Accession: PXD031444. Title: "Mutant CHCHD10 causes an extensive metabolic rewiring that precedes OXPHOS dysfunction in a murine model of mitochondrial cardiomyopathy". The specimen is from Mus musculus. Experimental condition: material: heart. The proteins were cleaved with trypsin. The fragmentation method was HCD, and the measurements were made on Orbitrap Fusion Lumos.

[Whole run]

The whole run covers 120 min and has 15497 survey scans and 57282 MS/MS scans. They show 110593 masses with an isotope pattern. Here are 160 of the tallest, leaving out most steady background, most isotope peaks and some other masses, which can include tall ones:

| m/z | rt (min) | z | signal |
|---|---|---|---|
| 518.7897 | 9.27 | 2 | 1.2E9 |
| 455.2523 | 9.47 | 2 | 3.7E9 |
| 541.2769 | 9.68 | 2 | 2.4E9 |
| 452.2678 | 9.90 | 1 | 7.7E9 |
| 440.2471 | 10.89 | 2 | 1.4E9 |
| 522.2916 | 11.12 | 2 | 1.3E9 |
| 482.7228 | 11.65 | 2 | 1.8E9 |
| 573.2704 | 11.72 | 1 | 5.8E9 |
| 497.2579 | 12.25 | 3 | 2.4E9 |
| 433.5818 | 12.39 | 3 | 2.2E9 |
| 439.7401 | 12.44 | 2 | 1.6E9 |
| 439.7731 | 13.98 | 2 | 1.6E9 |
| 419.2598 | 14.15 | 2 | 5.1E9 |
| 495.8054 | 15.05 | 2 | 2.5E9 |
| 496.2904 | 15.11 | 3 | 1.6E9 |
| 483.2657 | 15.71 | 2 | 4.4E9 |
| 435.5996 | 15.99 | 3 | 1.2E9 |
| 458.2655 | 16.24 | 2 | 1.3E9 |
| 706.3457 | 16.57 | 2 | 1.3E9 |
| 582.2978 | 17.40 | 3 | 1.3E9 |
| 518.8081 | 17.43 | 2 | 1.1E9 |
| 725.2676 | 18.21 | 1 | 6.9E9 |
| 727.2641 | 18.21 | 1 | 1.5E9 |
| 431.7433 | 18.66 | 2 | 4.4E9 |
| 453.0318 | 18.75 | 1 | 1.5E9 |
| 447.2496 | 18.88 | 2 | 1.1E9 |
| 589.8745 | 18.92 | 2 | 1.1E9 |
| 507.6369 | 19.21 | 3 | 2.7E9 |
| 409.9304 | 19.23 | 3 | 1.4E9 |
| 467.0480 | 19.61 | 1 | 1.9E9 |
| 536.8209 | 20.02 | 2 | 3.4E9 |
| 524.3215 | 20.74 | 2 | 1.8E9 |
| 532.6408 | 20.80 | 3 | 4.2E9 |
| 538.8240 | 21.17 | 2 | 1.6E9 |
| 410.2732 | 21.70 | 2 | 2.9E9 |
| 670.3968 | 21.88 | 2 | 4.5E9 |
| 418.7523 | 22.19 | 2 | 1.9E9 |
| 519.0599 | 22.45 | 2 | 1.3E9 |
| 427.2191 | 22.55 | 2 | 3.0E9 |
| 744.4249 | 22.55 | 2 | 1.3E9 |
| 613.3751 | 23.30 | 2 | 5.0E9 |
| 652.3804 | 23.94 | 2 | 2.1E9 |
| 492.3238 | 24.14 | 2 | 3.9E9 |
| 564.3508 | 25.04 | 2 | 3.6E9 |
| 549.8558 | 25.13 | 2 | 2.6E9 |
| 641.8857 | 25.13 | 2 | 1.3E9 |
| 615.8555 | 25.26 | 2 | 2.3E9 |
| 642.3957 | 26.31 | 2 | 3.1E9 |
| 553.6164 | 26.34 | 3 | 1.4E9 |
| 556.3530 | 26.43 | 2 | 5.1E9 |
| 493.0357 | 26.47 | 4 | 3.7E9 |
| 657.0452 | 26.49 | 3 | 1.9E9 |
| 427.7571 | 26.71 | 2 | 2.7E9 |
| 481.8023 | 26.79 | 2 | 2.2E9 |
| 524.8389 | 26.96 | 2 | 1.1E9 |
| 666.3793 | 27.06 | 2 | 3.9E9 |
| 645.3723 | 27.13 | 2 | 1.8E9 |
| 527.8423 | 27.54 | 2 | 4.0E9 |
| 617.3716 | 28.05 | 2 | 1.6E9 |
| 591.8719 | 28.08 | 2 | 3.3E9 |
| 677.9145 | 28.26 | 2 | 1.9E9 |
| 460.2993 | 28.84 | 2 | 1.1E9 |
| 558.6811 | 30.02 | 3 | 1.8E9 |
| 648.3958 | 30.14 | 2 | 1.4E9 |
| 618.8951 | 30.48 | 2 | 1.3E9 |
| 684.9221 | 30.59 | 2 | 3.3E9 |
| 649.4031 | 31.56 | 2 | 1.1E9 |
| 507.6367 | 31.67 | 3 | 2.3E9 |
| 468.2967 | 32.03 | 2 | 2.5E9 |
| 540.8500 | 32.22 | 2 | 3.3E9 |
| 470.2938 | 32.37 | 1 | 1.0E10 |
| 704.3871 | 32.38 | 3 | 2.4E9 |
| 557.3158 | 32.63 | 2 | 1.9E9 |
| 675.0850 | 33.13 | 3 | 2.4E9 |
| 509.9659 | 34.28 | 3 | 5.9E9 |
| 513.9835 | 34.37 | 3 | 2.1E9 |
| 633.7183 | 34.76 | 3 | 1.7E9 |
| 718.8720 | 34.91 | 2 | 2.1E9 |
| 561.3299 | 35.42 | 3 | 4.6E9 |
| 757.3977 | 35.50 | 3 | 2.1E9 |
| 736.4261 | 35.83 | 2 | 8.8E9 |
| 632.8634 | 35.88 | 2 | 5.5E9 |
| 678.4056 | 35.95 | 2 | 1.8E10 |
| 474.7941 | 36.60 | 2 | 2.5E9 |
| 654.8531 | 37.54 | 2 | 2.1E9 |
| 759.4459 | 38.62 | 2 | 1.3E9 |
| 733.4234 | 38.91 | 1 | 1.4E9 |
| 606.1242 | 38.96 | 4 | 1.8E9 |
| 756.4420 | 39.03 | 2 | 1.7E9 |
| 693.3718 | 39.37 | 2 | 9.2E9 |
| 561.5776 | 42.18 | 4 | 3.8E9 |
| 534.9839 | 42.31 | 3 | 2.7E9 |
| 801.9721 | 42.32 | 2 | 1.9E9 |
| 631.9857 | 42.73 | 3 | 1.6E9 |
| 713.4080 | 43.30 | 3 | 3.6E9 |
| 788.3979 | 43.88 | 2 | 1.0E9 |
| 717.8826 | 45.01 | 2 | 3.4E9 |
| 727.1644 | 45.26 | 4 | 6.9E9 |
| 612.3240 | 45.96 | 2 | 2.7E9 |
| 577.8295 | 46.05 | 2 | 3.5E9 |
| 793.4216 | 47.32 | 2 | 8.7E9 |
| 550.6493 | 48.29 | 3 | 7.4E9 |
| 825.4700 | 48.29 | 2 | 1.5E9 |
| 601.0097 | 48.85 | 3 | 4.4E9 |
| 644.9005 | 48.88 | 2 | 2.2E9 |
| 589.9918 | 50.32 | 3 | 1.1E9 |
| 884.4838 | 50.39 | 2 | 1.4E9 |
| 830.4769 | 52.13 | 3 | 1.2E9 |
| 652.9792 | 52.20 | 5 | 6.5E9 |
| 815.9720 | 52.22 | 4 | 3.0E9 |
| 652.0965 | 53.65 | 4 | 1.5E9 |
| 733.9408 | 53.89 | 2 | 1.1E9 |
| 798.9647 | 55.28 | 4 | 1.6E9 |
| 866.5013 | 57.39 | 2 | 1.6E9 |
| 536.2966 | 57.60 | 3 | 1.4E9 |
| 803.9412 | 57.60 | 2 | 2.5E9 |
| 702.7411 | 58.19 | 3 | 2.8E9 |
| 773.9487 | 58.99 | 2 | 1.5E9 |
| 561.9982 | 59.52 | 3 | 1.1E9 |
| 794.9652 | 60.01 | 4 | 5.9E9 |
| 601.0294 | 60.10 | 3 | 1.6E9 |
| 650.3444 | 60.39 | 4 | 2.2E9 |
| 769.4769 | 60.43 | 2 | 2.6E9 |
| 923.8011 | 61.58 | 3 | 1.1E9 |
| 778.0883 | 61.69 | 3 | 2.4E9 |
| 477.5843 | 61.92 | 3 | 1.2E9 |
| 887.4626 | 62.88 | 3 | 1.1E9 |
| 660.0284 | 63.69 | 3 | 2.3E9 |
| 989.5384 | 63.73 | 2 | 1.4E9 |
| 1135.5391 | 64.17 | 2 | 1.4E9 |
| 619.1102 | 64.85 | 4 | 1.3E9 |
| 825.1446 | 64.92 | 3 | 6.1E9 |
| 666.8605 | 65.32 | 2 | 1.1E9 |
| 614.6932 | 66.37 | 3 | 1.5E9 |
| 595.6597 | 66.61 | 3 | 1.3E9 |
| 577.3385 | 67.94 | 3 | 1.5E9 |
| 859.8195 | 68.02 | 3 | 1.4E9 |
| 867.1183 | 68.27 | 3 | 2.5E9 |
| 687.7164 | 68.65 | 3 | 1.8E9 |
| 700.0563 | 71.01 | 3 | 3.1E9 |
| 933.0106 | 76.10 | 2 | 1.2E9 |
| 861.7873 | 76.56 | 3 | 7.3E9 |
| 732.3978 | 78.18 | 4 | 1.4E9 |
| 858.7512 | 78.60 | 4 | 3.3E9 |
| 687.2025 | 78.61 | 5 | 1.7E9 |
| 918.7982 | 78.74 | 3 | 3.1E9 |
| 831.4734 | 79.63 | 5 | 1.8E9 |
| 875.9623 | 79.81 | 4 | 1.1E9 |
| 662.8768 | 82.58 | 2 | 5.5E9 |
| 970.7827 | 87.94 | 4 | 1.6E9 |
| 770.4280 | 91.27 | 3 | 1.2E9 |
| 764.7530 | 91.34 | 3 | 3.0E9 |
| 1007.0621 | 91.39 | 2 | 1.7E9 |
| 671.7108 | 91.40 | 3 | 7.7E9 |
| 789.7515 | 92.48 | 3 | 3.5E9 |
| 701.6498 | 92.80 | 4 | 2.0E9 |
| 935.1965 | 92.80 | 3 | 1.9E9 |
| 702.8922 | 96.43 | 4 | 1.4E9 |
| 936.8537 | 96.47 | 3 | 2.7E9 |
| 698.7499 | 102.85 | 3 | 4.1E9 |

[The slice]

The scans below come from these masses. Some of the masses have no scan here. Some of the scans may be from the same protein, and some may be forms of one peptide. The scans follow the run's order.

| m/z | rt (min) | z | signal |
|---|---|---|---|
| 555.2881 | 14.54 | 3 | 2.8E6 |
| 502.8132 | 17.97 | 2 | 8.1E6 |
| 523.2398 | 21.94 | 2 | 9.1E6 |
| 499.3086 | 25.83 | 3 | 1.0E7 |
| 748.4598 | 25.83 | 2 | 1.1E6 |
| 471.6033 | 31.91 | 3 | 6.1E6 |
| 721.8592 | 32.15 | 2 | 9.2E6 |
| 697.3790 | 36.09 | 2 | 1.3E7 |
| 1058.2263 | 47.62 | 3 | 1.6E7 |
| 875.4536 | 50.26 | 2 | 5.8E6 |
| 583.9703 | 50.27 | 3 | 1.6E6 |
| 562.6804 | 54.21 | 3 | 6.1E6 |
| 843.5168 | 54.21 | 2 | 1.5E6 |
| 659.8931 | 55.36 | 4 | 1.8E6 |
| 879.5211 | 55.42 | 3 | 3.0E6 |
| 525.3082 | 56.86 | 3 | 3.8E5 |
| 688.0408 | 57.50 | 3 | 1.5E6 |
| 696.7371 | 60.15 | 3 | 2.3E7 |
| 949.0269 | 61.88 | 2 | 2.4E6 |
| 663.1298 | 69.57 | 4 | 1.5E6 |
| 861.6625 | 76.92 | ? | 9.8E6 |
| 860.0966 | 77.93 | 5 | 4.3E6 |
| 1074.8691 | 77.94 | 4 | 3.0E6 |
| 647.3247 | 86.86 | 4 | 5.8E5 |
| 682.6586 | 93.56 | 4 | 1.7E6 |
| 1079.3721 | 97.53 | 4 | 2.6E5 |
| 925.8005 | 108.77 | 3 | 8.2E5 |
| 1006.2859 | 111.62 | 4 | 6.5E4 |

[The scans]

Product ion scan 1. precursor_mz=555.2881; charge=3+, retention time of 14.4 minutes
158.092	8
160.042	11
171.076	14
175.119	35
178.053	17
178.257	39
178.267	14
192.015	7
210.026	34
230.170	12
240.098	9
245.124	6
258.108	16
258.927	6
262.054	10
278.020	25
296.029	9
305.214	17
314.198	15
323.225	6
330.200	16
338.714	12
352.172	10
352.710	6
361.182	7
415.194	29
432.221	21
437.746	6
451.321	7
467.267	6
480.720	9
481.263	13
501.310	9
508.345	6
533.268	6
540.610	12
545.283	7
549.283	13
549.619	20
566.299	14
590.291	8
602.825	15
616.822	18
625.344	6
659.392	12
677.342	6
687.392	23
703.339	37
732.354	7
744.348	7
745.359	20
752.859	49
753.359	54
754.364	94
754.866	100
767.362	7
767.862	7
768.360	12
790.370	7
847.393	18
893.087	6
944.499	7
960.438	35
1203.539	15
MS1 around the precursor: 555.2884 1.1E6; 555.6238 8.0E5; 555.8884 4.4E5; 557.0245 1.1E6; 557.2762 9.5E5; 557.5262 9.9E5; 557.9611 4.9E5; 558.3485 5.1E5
Shortlist:
  [+304.2071]-RGWP[+15.9949]GSP[+15.9949]GTP[+15.9949]GSR: likely, 75%
  something unlisted: long shot, 25%
From: Collagen alpha-6(VI) chain (Col6a6, Q8C6K9), if the peptide is right
Peaks accounted for: {"y1-NH3": 158.09, "y1": 175.12, "int P[+15.9949]GS-H2O": 240.10, "y2-NH3": 245.12, "int P[+15.9949]GS": 258.11, "intact tag": 305.21, "y7^2": 352.17, "b3^2": 352.71, "y4-NH3": 415.19, "y4": 432.22, "b5^2": 437.75, "y10^2": 480.72, "b6^2": 481.26, "b2-NH3": 501.31, "y5": 533.27, "p-H2O^3": 549.28, "p-H2O^3 iso1": 549.62, "b8^2": 566.30, "y6": 590.29, "b9^2": 616.82, "b3-NH3": 687.39, "y7": 703.34, "y8": 790.37, "y9": 847.39, "b6-NH3": 944.50, "y10": 960.44, "y12": 1203.54}

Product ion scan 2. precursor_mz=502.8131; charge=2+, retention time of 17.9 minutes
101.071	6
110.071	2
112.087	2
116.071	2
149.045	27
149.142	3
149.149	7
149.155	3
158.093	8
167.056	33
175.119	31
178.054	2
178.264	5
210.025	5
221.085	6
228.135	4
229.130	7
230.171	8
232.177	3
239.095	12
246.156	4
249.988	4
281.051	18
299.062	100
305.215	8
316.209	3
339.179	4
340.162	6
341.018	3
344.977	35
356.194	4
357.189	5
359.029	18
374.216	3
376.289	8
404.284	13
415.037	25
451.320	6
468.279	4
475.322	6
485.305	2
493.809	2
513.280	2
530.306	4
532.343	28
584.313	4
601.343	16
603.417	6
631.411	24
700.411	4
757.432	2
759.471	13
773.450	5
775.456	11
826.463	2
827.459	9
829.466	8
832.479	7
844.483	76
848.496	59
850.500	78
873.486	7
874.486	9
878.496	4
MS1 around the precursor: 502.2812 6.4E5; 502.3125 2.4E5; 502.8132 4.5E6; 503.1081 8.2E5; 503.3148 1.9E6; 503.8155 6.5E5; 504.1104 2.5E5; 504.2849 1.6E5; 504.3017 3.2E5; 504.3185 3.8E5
Shortlist:
  [+304.2071]-VAGVQAR: near certain, 99%
From: Tensin-1 (Tns1, E9Q0S6)
Peaks accounted for: {"imm. Q": 101.07, "imm. R-NH3": 112.09, "y1-NH3": 158.09, "y1": 175.12, "int AGV": 228.14, "y2-NH3": 229.13, "y2": 246.16, "intact tag": 305.22, "int AGVQ": 356.19, "y3-NH3": 357.19, "y3": 374.22, "a1": 376.29, "b1": 404.28, "b2": 475.32, "p-H2O^2": 493.81, "y5-NH3": 513.28, "y5": 530.31, "b3": 532.34, "y6-NH3": 584.31, "y6": 601.34, "a4": 603.42, "b4": 631.41, "b5": 759.47}

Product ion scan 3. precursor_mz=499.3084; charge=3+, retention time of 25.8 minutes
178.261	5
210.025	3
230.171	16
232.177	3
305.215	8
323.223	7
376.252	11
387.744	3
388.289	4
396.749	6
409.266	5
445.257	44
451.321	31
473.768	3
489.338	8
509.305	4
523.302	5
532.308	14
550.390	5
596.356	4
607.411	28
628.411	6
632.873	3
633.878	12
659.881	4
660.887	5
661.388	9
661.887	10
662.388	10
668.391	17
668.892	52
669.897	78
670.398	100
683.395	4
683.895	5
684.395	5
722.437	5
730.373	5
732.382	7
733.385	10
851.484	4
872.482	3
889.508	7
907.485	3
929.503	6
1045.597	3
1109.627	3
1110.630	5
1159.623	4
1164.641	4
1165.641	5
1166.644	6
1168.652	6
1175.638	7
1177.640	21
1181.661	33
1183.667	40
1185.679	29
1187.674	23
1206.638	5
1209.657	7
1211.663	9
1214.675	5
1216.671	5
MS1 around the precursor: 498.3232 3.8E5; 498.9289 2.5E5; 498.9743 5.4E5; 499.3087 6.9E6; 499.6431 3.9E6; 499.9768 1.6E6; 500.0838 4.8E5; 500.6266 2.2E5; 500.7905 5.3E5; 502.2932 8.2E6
Shortlist:
  [+304.2071]-ALREDGVK[+304.2071]: near certain, 99%
From: Collagen alpha-6(VI) chain (Col6a6, Q8C6K9) (or a close relative)
Peaks accounted for: {"intact tag": 305.22, "b3^2": 323.22, "b1": 376.25, "b4^2": 387.74, "b5^2": 445.26, "y1": 451.32, "b6^2": 473.77, "b2": 489.34, "b7^2": 523.30, "y2": 550.39, "y3": 607.41, "b3-NH3": 628.41, "y4": 722.44, "y5": 851.48, "b5-NH3": 872.48, "b5": 889.51, "b6-NH3": 929.50, "b7": 1045.60}

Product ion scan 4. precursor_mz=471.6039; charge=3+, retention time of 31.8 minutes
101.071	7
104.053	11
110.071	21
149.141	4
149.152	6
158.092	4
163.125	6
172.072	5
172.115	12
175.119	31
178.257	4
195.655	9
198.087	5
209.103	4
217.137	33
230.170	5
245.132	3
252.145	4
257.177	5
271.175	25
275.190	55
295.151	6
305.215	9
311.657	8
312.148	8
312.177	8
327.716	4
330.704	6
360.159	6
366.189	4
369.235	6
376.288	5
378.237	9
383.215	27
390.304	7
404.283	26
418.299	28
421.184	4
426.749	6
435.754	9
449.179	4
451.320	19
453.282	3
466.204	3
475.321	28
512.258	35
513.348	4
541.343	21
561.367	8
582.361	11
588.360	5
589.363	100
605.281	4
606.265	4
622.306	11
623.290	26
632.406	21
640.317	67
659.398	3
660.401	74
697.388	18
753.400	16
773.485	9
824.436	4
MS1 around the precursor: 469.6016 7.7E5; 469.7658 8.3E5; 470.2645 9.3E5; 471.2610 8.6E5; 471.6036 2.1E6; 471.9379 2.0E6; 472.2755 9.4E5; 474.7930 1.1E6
Shortlist:
  [+304.2071]-IGNALQEAHR: near certain, 99%
From: Collagen alpha-6(VI) chain (Col6a6, Q8C6K9) (or a close relative)
Peaks accounted for: {"imm. Q": 101.07, "imm. H": 110.07, "y1-NH3": 158.09, "int GN": 172.07, "y1": 175.12, "int AH": 209.10, "y2-NH3": 295.15, "intact tag": 305.22, "y5-H2O^2": 311.66, "y5-NH3^2": 312.15, "y2": 312.18, "y3-NH3": 366.19, "y3": 383.22, "a1": 390.30, "b1": 418.30, "int QEAH": 466.20, "b2": 475.32, "y4": 512.26, "a3": 561.37, "b3": 589.36, "y5-H2O": 622.31, "y5-NH3": 623.29, "a4": 632.41, "y5": 640.32, "b4": 660.40, "y6": 753.40, "b5": 773.49, "y7": 824.44}

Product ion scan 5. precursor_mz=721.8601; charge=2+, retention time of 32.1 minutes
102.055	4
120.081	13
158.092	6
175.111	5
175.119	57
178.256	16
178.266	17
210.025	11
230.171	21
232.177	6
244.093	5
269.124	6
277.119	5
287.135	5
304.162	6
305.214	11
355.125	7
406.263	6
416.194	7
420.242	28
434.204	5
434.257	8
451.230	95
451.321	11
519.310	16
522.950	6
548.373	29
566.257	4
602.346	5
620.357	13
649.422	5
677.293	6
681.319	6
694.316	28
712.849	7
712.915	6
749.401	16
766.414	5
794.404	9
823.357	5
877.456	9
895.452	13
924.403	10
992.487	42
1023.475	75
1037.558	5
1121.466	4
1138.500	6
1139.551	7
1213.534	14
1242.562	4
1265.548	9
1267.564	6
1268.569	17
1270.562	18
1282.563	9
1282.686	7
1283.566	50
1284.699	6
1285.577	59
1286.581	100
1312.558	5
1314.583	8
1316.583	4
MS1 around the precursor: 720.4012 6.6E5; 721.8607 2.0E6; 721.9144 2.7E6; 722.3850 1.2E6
Shortlist:
  [+304.2071]-DVTEQDFER: near certain, 99%
From: Collagen alpha-6(VI) chain (Col6a6, Q8C6K9)
Peaks accounted for: {"imm. E": 102.06, "imm. F": 120.08, "y1-NH3": 158.09, "y1": 175.12, "int QD": 244.09, "int FE": 277.12, "y2-NH3": 287.14, "y2": 304.16, "intact tag": 305.21, "b1": 420.24, "y3-NH3": 434.20, "y3": 451.23, "b2": 519.31, "y4": 566.26, "b3-H2O": 602.35, "b3": 620.36, "y5-NH3": 677.29, "y5": 694.32, "p-H2O^2": 712.85, "b4": 749.40, "y6": 823.36, "b5": 877.46, "y7": 924.40, "b6": 992.49, "y8": 1023.48, "b7": 1139.55}
Apparently also in the isolation window: [+304.2071]-ESC[+57.0215]LTPK[+304.2071] [z=2] - y1 451.32, y2 548.37, y3 649.42, b3 681.32, b4 794.40, b5 895.45

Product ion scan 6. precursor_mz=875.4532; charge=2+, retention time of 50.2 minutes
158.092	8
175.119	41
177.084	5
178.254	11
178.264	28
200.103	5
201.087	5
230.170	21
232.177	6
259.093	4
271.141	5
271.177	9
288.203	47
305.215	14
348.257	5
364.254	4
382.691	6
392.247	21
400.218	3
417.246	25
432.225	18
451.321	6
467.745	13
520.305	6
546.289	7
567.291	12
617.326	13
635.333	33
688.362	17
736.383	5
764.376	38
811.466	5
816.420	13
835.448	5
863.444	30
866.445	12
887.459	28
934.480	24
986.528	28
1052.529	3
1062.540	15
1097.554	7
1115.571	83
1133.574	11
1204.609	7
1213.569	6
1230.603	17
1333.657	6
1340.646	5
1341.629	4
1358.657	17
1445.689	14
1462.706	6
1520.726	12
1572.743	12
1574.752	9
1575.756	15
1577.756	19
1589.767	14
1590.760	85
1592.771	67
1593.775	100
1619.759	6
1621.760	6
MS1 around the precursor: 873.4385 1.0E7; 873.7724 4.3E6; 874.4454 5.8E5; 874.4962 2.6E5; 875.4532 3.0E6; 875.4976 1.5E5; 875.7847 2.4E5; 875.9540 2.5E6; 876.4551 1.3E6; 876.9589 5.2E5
Shortlist:
  [+304.2071]-SQDEVAQAAEELR: near certain, 99%
From: Collagen alpha-6(VI) chain (Col6a6, Q8C6K9)
Peaks accounted for: {"y1-NH3": 158.09, "y1": 175.12, "int AQ": 200.10, "int AE": 201.09, "int EE": 259.09, "int AQA": 271.14, "y2-NH3": 271.18, "y2": 288.20, "intact tag": 305.22, "a1": 364.25, "b1": 392.25, "y3-NH3": 400.22, "y3": 417.25, "b2": 520.31, "y4": 546.29, "y5": 617.33, "b3": 635.33, "y6": 688.36, "a4": 736.38, "b4": 764.38, "y7": 816.42, "a5": 835.45, "b5": 863.44, "p-H2O^2": 866.45, "y8": 887.46, "b6": 934.48, "y9": 986.53, "b7": 1062.54, "y10-H2O": 1097.55, "y10": 1115.57, "b8": 1133.57, "b9": 1204.61, "y11-NH3": 1213.57, "y11": 1230.60, "b10": 1333.66, "y12-H2O": 1340.65, "y12-NH3": 1341.63, "y12": 1358.66, "b11": 1462.71}

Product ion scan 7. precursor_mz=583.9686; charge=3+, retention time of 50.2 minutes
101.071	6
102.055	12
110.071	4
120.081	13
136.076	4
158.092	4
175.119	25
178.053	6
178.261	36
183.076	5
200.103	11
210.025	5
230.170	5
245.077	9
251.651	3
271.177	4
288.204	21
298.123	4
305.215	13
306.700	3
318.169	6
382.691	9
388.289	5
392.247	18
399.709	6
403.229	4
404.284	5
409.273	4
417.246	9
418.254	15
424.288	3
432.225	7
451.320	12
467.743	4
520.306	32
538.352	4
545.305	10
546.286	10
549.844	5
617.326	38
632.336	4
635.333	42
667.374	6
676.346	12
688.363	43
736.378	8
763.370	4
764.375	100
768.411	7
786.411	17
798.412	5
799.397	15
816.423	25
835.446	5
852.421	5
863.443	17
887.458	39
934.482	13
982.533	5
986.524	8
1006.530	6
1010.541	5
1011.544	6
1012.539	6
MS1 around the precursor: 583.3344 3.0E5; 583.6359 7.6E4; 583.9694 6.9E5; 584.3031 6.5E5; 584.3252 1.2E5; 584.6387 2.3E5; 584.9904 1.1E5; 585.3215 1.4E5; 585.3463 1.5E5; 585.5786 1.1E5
Same neutral mass as scan 6, at another charge and at about the same time. Shared peaks include scan 6's y2, y3, y4, y5, y6, y7, y8 and y9.
Shortlist:
  [+304.2071]-SQDEVAQAAEELR: near certain, 99%
From: Collagen alpha-6(VI) chain (Col6a6, Q8C6K9)
Peaks accounted for: {"imm. Q": 101.07, "imm. E": 102.06, "y1-NH3": 158.09, "y1": 175.12, "int AQ": 200.10, "int DE": 245.08, "y2-NH3": 271.18, "y2": 288.20, "intact tag": 305.22, "b1": 392.25, "y7-H2O^2": 399.71, "y3": 417.25, "b2": 520.31, "y4": 546.29, "y5": 617.33, "b3": 635.33, "y6": 688.36, "a4": 736.38, "b4": 764.38, "y7-H2O": 798.41, "y7-NH3": 799.40, "y7": 816.42, "a5": 835.45, "b5": 863.44, "y8": 887.46, "b6": 934.48, "y9": 986.52}

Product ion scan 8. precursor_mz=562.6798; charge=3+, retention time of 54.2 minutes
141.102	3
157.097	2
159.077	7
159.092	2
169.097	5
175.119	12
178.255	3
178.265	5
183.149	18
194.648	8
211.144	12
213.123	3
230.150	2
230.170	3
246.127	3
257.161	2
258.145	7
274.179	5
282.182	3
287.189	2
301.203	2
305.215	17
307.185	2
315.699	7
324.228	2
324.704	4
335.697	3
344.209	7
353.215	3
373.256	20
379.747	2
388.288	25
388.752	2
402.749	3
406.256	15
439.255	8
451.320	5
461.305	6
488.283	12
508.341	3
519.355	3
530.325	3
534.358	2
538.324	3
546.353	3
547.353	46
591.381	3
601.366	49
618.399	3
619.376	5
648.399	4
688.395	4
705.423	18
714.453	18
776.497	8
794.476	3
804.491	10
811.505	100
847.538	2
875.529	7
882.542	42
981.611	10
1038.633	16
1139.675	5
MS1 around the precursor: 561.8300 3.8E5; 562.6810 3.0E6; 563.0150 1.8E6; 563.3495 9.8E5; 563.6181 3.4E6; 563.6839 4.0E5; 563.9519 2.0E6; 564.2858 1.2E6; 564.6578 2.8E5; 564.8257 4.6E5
Shortlist:
  NK[+304.2071]TGVAPIIDVVR: near certain, 99%
From: Large ribosomal subunit protein uL15 (Rpl27a, P14115)
Peaks accounted for: {"int AP-CO": 141.10, "int GV": 157.10, "int TG": 159.08, "int AP": 169.10, "y1": 175.12, "int PI-CO": 183.15, "int PI": 211.14, "y2-NH3": 257.16, "int TGV": 258.15, "b2^2": 274.18, "int API": 282.18, "intact tag": 305.22, "b3-H2O^2": 315.70, "int PII": 324.23, "b3^2": 324.70, "b4-H2O^2": 344.21, "b4^2": 353.22, "y3": 373.26, "b5^2": 402.75, "y7^2": 406.26, "int PIID": 439.26, "y4": 488.28, "a2": 519.36, "b2-NH3": 530.33, "int K[+304.2071]T": 534.36, "int PIIDV": 538.32, "b2": 547.35, "int K[+304.2071]TG": 591.38, "y5": 601.37, "b3": 648.40, "b4-NH3": 688.40, "b4": 705.42, "y6": 714.45, "a5": 776.50, "y7-NH3": 794.48, "b5": 804.49, "y7": 811.51, "a6": 847.54, "b6": 875.53, "y8": 882.54, "y9": 981.61, "y10": 1038.63, "y11": 1139.68}

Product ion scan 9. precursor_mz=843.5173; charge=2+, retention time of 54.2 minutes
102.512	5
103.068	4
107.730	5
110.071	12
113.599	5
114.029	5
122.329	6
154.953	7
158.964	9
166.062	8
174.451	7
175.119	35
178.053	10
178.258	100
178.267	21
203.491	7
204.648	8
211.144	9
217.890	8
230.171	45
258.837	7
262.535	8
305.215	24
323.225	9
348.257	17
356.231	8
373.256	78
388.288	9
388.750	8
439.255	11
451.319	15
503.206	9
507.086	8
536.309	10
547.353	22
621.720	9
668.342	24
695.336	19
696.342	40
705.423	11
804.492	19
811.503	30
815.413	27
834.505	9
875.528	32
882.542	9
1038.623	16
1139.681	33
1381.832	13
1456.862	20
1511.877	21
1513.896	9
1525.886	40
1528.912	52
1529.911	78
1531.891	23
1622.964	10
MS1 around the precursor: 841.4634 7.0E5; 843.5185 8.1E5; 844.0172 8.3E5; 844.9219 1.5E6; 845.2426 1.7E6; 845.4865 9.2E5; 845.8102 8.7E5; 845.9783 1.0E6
The same neutral mass as scan 8, in a different charge state and at about the same time. Recurring here: scan 8's b5, b6, y1, y3, y7, y8, y10 and y11.
Shortlist:
  NK[+304.2071]TGVAPIIDVVR: near certain, 99%
From: Large ribosomal subunit protein uL15 (Rpl27a, P14115)
Peaks accounted for: {"y1": 175.12, "intact tag": 305.22, "y3-NH3": 356.23, "y3": 373.26, "int PIID": 439.26, "b2": 547.35, "b4": 705.42, "b5": 804.49, "y7": 811.50, "p-H2O^2": 834.51, "b6": 875.53, "y8": 882.54, "y10": 1038.62, "y11": 1139.68}

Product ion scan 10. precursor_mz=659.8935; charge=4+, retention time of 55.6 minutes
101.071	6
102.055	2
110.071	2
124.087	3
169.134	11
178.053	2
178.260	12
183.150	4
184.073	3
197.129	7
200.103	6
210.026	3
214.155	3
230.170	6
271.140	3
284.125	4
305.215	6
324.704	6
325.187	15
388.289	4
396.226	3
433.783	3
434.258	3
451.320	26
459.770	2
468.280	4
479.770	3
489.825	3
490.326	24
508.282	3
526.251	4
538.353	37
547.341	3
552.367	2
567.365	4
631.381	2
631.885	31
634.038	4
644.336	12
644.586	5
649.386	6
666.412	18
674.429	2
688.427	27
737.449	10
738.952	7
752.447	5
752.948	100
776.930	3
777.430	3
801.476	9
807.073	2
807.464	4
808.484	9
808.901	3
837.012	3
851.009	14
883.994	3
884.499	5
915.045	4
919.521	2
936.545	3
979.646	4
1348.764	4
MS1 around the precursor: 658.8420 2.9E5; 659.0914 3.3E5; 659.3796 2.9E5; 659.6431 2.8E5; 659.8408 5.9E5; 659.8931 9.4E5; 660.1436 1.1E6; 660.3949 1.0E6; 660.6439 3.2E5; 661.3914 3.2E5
Shortlist:
  [+304.2071]-EK[+304.2071]LPGELEPVQAAQSK[+304.2071]: near certain, 99%
From: Eukaryotic translation initiation factor 3 subunit G (Eif3g, Q9Z1D1)
Peaks accounted for: {"imm. Q": 101.07, "imm. E": 102.06, "int PV-CO": 169.13, "int PV": 197.13, "int QA": 200.10, "int QAA": 271.14, "int PGE": 284.13, "intact tag": 305.22, "y3-H2O^2": 324.70, "int PVQ": 325.19, "int PVQA": 396.23, "b2^2": 433.78, "b1": 434.26, "y1": 451.32, "y6-H2O^2": 459.77, "b3^2": 490.33, "int PGELE": 526.25, "y2": 538.35, "b5^2": 567.37, "b6^2": 631.89, "y3-NH3": 649.39, "y3": 666.41, "b7^2": 688.43, "y4": 737.45, "b8^2": 752.95, "b9^2": 801.48, "y5": 808.48, "b10^2": 851.01, "b11^2": 915.05, "y6-NH3": 919.52, "y6": 936.55, "b3": 979.65}

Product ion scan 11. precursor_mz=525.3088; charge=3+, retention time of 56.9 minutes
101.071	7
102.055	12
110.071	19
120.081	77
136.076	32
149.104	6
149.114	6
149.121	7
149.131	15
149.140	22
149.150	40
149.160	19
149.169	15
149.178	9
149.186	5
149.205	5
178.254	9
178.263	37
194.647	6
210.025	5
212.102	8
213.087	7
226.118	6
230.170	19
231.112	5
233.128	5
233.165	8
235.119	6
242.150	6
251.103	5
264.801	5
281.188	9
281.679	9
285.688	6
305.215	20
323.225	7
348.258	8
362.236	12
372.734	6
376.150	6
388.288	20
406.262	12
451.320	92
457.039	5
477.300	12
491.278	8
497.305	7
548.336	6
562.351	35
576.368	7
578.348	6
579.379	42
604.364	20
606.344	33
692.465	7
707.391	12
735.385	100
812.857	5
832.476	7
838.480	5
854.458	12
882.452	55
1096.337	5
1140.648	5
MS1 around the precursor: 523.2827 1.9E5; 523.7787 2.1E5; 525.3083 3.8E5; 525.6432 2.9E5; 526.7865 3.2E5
Shortlist:
  [+304.2071]-TAEEFLQK[+304.2071]: near certain, 99%
From: Scinderin (Scin, Q60604)
Peaks accounted for: {"imm. Q": 101.07, "imm. E": 102.06, "imm. F": 120.08, "int LQ": 242.15, "y2-NH3^2": 281.68, "intact tag": 305.22, "b1": 406.26, "y1": 451.32, "b2": 477.30, "y2-NH3": 562.35, "a3": 578.35, "y2": 579.38, "b3": 606.34, "y3": 692.47, "a4": 707.39, "b4": 735.39, "a5": 854.46, "b5": 882.45}

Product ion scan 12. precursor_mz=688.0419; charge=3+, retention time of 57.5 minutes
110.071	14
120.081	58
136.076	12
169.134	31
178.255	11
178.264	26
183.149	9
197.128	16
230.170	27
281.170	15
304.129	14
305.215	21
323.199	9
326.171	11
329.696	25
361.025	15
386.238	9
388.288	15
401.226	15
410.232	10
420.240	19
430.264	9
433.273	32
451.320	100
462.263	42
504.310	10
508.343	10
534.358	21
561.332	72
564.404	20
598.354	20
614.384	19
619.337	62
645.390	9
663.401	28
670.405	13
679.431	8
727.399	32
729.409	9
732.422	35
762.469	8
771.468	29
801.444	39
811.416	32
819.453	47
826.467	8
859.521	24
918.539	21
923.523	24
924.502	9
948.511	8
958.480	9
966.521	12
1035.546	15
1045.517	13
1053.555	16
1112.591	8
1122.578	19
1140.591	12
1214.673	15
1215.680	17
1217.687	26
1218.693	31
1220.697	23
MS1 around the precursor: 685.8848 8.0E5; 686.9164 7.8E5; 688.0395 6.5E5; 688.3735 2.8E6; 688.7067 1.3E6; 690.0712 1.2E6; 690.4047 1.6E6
Shortlist:
  [+304.2071]-QQPLFVSGGDDYK[+304.2071]: near certain, 99%
From: Coatomer subunit alpha (Copa, Q8CIE6)
Peaks accounted for: {"imm. F": 120.08, "imm. Y": 136.08, "intact tag": 305.22, "b1": 433.27, "y1": 451.32, "b2": 561.33, "y2": 614.38, "y3": 729.41, "b4": 771.47, "b5": 918.54, "y6": 958.48, "y7": 1045.52}
Apparently also in the isolation window: [+304.2071]-QADLSFSSPVEM[+15.9949]K[+304.2071] [z=3] - b2 504.31, y2 598.35, b3 619.34, y3 727.40, b4 732.42, b5 819.45, y4 826.47, y5 923.52, b6 966.52, b7 1053.56, b8 1140.59

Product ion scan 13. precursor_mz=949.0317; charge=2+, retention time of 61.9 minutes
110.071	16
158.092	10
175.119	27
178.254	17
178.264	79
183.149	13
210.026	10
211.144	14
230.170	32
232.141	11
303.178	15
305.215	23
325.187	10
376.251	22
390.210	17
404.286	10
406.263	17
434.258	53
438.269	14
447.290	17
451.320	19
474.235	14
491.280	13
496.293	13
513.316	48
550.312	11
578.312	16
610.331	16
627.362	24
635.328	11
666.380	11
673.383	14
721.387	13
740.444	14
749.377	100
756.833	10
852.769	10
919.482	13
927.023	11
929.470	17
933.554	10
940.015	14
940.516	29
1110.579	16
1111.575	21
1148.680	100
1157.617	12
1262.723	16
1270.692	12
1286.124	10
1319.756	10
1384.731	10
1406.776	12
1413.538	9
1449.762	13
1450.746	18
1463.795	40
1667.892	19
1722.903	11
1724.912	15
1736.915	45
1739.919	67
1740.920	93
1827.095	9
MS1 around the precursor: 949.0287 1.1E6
Shortlist:
  [+304.2071]-EGSGNPTPLINPLAGR: near certain, 99%
From: CCR4-NOT transcription complex subunit 2 (Cnot2, Q8C5L3)
Peaks accounted for: {"y1-NH3": 158.09, "y1": 175.12, "int PL-CO": 183.15, "int PL": 211.14, "y2": 232.14, "y3": 303.18, "intact tag": 305.22, "int INP": 325.19, "a1": 406.26, "b1": 434.26, "int PLIN": 438.27, "b2": 491.28, "y5-NH3": 496.29, "y5": 513.32, "a3": 550.31, "b3": 578.31, "y6-NH3": 610.33, "y6": 627.36, "b4": 635.33, "y7": 740.44, "b5": 749.38, "b7-H2O": 929.47, "y9-NH3": 933.55, "p-H2O^2": 940.02, "p-NH3^2": 940.52, "y11": 1148.68, "b9": 1157.62, "y12": 1262.72, "b10": 1270.69, "y13": 1319.76, "b11": 1384.73, "y14": 1406.78, "y15": 1463.80}

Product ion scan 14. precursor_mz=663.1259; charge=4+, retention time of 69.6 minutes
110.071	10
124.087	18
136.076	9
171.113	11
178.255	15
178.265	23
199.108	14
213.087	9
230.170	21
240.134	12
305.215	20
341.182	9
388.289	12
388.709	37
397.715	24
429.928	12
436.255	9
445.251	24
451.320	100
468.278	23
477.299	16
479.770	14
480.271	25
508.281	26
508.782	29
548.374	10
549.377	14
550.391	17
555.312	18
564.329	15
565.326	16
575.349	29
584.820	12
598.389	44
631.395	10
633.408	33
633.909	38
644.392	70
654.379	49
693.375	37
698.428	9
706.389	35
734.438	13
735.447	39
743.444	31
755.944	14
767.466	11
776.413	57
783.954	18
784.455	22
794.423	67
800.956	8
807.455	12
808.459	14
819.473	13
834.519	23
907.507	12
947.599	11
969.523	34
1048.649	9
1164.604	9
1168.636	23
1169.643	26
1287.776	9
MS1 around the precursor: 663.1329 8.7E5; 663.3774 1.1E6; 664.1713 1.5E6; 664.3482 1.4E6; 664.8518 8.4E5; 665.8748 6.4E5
Shortlist:
  [+304.2071]-ATSETLAADPTPAATIVHFK[+304.2071]: near certain, 99%
From: Tensin-1 (Tns1, E9Q0S6)
Peaks accounted for: {"imm. H": 110.07, "int PT-CO": 171.11, "int PT": 199.11, "int DP": 213.09, "int PAA": 240.13, "intact tag": 305.22, "int TPAA": 341.18, "y9^3": 429.93, "y1": 451.32, "b2": 477.30, "b3": 564.33, "y2": 598.39, "y9^2": 644.39, "b4": 693.38, "y11-H2O^2": 734.44, "y3": 735.45, "y11^2": 743.44, "b5-H2O": 776.41, "b5": 794.42, "y12^2": 800.96, "y4": 834.52, "b6": 907.51, "y5": 947.60, "y6": 1048.65, "b9": 1164.60, "y9": 1287.78}

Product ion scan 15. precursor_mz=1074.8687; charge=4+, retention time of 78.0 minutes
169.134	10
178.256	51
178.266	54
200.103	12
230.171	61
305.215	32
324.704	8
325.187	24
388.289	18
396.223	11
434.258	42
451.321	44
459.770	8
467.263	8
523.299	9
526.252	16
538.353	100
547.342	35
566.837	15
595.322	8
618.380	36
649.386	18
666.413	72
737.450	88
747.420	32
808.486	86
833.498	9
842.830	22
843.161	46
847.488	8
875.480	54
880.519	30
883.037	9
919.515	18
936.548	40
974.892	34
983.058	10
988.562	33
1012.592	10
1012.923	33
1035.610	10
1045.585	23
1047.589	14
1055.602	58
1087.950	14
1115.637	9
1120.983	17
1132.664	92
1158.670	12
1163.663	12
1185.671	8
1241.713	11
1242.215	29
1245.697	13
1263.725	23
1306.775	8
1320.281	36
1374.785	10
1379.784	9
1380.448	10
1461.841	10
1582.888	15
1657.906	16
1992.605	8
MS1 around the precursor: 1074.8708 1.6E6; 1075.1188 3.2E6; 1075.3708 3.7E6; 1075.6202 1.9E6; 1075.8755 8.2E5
Relative to scan 10, the neutral mass is about 1659.90 Da heavier. Shared peaks include that scan's b1, y1, y2, y3, y4, y5 and y6. Moved by the same mass, divided by the ion's charge: scan 10's b2^2 to 1263.73 (b15^2 here), b3^2 to 1320.28 (b16^2 here), b6^2 to 1461.84 (b19^2 here), b8^2 to 1582.89 (b21^2 here).
Shortlist:
  [+304.2071]-ELAEQLGLSTGEK[+304.2071]EK[+304.2071]LPGELEPVQAAQSK[+304.2071]: near certain, 99%
From: Eukaryotic translation initiation factor 3 subunit G (Eif3g, Q9Z1D1)
Peaks accounted for: {"int QA": 200.10, "intact tag": 305.22, "y3-H2O^2": 324.70, "int PVQ": 325.19, "int PVQA": 396.22, "b1": 434.26, "y1": 451.32, "y6-H2O^2": 459.77, "int PVQAA": 467.26, "int PGELE": 526.25, "y2": 538.35, "b2": 547.34, "y8^2": 566.84, "int PVQAAQ": 595.32, "b3": 618.38, "y3-NH3": 649.39, "y3": 666.41, "y4": 737.45, "b4": 747.42, "y5": 808.49, "b15^3": 842.83, "b15^3 iso1": 843.16, "a5": 847.49, "b5": 875.48, "b16^3": 880.52, "y6-NH3": 919.52, "y6": 936.55, "b19^3": 974.89, "b13^2": 983.06, "b6": 988.56, "b20^3": 1012.59, "b20^3 iso1": 1012.92, "y7": 1035.61, "b7": 1045.59, "b14^2": 1047.59, "b21^3": 1055.60, "b22^3": 1087.95, "y8-NH3": 1115.64, "b23^3": 1120.98, "y8": 1132.66, "b8": 1158.67, "b24^3": 1163.66, "b9": 1245.70, "b15^2": 1263.73, "b16^2": 1320.28, "y10": 1374.79, "b19^2": 1461.84, "b21^2": 1582.89, "y13": 1657.91}

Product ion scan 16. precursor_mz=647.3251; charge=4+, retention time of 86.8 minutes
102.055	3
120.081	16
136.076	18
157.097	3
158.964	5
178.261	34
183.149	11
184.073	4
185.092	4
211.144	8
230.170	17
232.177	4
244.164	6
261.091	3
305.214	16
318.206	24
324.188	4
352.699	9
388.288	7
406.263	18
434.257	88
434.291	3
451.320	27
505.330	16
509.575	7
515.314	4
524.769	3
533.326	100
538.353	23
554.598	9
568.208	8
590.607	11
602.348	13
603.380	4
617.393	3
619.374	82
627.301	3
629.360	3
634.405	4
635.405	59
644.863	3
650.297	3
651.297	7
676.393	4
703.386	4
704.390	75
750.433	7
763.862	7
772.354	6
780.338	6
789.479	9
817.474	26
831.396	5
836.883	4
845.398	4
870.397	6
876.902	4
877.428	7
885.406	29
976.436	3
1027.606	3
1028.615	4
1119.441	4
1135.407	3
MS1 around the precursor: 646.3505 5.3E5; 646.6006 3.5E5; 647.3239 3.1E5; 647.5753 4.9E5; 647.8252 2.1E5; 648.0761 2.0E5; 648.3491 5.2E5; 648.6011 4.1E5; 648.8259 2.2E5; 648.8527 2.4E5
Shortlist: no confident match

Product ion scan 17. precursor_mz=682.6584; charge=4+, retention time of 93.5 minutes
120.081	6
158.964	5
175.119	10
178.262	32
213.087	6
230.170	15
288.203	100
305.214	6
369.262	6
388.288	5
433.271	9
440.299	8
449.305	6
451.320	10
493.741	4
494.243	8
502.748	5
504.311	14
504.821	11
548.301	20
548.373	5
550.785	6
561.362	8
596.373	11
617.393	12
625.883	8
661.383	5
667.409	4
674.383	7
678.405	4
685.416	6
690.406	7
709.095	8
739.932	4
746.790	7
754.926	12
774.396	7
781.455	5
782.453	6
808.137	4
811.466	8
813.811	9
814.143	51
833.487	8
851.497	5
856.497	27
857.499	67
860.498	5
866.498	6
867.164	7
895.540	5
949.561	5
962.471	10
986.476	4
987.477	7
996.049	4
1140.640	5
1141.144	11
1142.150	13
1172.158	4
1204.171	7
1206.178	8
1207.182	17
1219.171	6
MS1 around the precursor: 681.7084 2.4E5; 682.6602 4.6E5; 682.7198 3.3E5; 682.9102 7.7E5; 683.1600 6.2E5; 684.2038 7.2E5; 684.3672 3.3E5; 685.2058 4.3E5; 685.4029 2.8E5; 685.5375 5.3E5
Shortlist:
  [+304.2071]-K[+304.2071]AAELEEELK[+304.2071]ALSDLR: near certain, 99%
From: Protein phosphatase 1 regulatory subunit 12C (Ppp1r12c, Q3UMT1)
Peaks accounted for: {"y1": 175.12, "y2": 288.20, "intact tag": 305.21, "b1^2": 369.26, "b3^2": 440.30, "b4^2": 504.82, "b5^2": 561.36, "b6^2": 625.88, "y6": 674.38, "p-NH3^4": 678.41, "b10^3": 685.42, "b7^2": 690.41, "b11^3": 709.10, "b12^3": 746.79, "b8^2": 754.93, "b9^2": 811.47, "b14^3": 814.14, "y12-H2O^2": 851.50, "y12^2": 860.50, "y15^2": 996.05}

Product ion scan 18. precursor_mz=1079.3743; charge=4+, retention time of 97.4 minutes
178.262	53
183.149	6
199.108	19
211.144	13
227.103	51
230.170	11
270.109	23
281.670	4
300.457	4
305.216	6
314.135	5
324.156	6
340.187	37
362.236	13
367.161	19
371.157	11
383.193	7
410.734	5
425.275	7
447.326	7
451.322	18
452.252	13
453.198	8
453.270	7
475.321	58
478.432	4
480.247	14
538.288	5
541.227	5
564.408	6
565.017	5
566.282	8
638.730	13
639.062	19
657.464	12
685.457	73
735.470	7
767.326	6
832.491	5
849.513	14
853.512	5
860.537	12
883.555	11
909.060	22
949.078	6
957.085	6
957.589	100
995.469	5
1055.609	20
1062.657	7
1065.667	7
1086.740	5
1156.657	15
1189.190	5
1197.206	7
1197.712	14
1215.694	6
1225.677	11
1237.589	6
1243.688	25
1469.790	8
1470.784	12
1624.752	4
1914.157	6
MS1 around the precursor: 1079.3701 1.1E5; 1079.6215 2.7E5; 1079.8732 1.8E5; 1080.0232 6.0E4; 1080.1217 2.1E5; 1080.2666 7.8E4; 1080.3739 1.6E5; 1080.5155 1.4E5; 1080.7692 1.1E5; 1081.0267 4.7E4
Shortlist:
  [+304.2071]-GIPLPTGDTSPEPELLPGDPLPPPK[+304.2071]EVINGNIK[+304.2071]: very likely, 90%
From: Eukaryotic translation initiation factor 3 subunit G (Eif3g, Q9Z1D1)
Peaks accounted for: {"int IP-CO": 183.15, "int PT": 199.11, "int IP": 211.14, "int PE": 227.10, "int PGD": 270.11, "intact tag": 305.22, "int SPE": 314.14, "int PEP": 324.16, "int PEL": 340.19, "b1": 362.24, "int PGDP": 367.16, "int PTGD": 371.16, "int LPGD": 383.19, "a2": 447.33, "y1": 451.32, "int PEPE": 453.20, "int PELL": 453.27, "b2": 475.32, "int PGDPL": 480.25, "y2": 564.41, "int PEPEL": 566.28, "y12^3": 638.73, "y12^3 iso1": 639.06, "a4": 657.46, "b4": 685.46, "y4": 735.47, "y5-NH3": 832.49, "y5": 849.51, "int PPPK[+304.2071]E": 853.51, "y10^2": 860.54, "b6": 883.56, "y11^2": 909.06, "y12-NH3^2": 949.08, "y12^2": 957.59, "b8": 1055.61, "y14^2": 1062.66, "b9": 1156.66, "y17^2": 1197.21, "y17^2 iso1": 1197.71, "a10": 1215.69, "b10-H2O": 1225.68, "b10": 1243.69, "b12": 1469.79, "b12 iso1": 1470.78, "y12": 1914.16}

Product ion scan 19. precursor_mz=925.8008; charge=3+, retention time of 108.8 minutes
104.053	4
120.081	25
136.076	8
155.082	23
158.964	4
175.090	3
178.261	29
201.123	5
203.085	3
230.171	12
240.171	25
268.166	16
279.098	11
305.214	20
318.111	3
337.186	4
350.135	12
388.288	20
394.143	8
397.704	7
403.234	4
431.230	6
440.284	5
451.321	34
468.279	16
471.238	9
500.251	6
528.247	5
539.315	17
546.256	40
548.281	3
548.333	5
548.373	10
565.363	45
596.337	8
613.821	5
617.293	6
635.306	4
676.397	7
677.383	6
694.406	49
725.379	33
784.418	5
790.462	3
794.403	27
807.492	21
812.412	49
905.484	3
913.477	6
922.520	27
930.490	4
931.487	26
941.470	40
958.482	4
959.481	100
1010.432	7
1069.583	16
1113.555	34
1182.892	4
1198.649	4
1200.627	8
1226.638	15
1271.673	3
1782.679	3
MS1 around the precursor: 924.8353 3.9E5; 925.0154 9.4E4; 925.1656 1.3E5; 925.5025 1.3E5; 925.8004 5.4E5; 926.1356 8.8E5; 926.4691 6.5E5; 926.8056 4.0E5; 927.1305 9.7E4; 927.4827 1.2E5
Shortlist:
  [+304.2071]-YAGESFPGIYDAMFDIENK[+304.2071]: near certain, 99%
From: N-acetylated-alpha-linked acidic dipeptidase 2 (Naalad2, Q9CZR2)
Peaks accounted for: {"imm. M": 104.05, "imm. F": 120.08, "imm. Y": 136.08, "int PG": 155.08, "int AM-CO": 175.09, "int AM": 203.09, "int PGI": 268.17, "int YD": 279.10, "intact tag": 305.21, "int DAM": 318.11, "int YDA": 350.14, "int MFD": 394.14, "int PGIY": 431.23, "a1": 440.28, "y1": 451.32, "b1": 468.28, "b2": 539.32, "int PGIYD": 546.26, "y2-NH3": 548.33, "y2": 565.36, "b3": 596.34, "int PGIYDA": 617.29, "y3-H2O": 676.40, "y3-NH3": 677.38, "y3": 694.41, "b4": 725.38, "a5": 784.42, "y4-NH3": 790.46, "b5-H2O": 794.40, "y4": 807.49, "b5": 812.41, "y5-NH3": 905.48, "y5": 922.52, "a6": 931.49, "b6-H2O": 941.47, "b6": 959.48, "y6": 1069.58, "b8": 1113.56, "a9": 1198.65, "y7": 1200.63, "b9": 1226.64, "y8": 1271.67}

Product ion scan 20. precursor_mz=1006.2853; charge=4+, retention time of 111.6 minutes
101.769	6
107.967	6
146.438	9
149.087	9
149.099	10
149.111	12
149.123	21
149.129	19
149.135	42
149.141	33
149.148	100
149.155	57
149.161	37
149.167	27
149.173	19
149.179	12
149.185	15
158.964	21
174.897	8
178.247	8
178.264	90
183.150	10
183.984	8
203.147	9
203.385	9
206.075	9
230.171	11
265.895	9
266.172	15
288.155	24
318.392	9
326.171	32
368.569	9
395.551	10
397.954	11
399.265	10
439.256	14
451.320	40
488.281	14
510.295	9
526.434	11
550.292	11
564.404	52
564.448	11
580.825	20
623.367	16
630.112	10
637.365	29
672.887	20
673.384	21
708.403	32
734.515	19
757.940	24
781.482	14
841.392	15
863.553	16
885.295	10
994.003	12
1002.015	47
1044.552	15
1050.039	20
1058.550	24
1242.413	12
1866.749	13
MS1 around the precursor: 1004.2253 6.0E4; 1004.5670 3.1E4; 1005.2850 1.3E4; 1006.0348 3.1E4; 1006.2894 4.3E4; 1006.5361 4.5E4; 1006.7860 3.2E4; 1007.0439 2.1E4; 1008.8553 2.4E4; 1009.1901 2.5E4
Shortlist:
  [+304.2071]-YLLSHGANIAAVNSDGDLPLDLAESDAMEGLLK[+304.2071] picked at isotope +1: very likely, 90%
From: Protein phosphatase 1 regulatory subunit 12C (Ppp1r12c, Q3UMT1)
Peaks accounted for: {"int DLP": 326.17, "int DLPL": 439.26, "y1": 451.32, "b6^2": 488.28, "int PLDLA": 510.30, "y2": 564.40, "b8^2": 580.83, "b9^2": 637.37, "b10^2": 672.89, "b10^2 iso1": 673.38, "b11^2": 708.40, "y4": 734.52, "b12^2": 757.94, "b4": 781.48, "y5": 863.55, "b17^2": 1002.02, "b18-NH3^2": 1050.04, "b18^2": 1058.55}

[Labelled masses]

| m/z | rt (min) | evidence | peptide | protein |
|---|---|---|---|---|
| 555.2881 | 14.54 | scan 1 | [+304.2071]-RGWP[+15.9949]GSP[+15.9949]GTP[+15.9949]GSR (uncertain) | Col6a6, if the peptide is right |
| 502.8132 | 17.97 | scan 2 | [+304.2071]-VAGVQAR | Tns1 |
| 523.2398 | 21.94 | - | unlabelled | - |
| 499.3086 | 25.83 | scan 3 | [+304.2071]-ALREDGVK[+304.2071] | Col6a6 (or a close relative) |
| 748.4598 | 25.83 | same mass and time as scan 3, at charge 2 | [+304.2071]-ALREDGVK[+304.2071] | Col6a6 (or a close relative) |
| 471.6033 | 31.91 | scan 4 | [+304.2071]-IGNALQEAHR | Col6a6 (or a close relative) |
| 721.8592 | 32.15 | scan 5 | [+304.2071]-DVTEQDFER | Col6a6 |
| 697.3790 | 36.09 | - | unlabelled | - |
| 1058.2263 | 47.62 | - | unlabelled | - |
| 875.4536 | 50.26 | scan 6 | [+304.2071]-SQDEVAQAAEELR | Col6a6 |
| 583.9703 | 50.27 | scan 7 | [+304.2071]-SQDEVAQAAEELR | Col6a6 |
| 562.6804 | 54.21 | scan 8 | NK[+304.2071]TGVAPIIDVVR | Rpl27a |
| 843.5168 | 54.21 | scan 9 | NK[+304.2071]TGVAPIIDVVR | Rpl27a |
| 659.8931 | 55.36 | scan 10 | [+304.2071]-EK[+304.2071]LPGELEPVQAAQSK[+304.2071] | Eif3g |
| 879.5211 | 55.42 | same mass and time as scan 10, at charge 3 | [+304.2071]-EK[+304.2071]LPGELEPVQAAQSK[+304.2071] | Eif3g |
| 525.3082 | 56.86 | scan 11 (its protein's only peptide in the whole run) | [+304.2071]-TAEEFLQK[+304.2071] | Scin (rests on one peptide) |
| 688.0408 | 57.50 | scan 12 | [+304.2071]-QQPLFVSGGDDYK[+304.2071] | Copa |
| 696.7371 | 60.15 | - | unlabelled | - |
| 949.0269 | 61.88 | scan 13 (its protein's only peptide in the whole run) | [+304.2071]-EGSGNPTPLINPLAGR | Cnot2 (rests on one peptide) |
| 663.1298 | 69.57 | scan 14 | [+304.2071]-ATSETLAADPTPAATIVHFK[+304.2071] | Tns1 |
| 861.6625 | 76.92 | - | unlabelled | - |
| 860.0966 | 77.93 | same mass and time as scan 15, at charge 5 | [+304.2071]-ELAEQLGLSTGEK[+304.2071]EK[+304.2071]LPGELEPVQAAQSK[+304.2071] | Eif3g |
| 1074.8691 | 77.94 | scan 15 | [+304.2071]-ELAEQLGLSTGEK[+304.2071]EK[+304.2071]LPGELEPVQAAQSK[+304.2071] | Eif3g |
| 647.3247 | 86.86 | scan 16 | unlabelled | - |
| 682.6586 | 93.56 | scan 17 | [+304.2071]-K[+304.2071]AAELEEELK[+304.2071]ALSDLR | Ppp1r12c |
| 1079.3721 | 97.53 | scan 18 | [+304.2071]-GIPLPTGDTSPEPELLPGDPLPPPK[+304.2071]EVINGNIK[+304.2071] | Eif3g |
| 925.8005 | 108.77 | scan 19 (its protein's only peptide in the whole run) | [+304.2071]-YAGESFPGIYDAMFDIENK[+304.2071] | Naalad2 (rests on one peptide) |
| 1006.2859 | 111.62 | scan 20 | [+304.2071]-YLLSHGANIAAVNSDGDLPLDLAESDAMEGLLK[+304.2071] picked at isotope +1 | Ppp1r12c |

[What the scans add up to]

- Scans 2 and 14: 2 peptides of Tensin-1 (Tns1, E9Q0S6). These scans cover residues 1031-1037 and 1774-1793 of its 1888 residues.
- Scans 3, 4, 5, 6 and 7: 4 peptides of Collagen alpha-6(VI) chain (Col6a6, Q8C6K9). These scans cover residues 106-115, 152-159, 1113-1125 and 1766-1774 of its 2265 residues. 2 of the peptides could also come from a close relative. Scan 1 may belong here too.
- Scans 10, 15 and 18: 3 peptides of Eukaryotic translation initiation factor 3 subunit G (Eif3g, Q9Z1D1). These scans cover residues 33-65 and 181-209 of its 320 residues.
- Scans 17 and 20: 2 peptides of Protein phosphatase 1 regulatory subunit 12C (Ppp1r12c, Q3UMT1). These scans cover residues 156-188 and 745-760 of its 782 residues.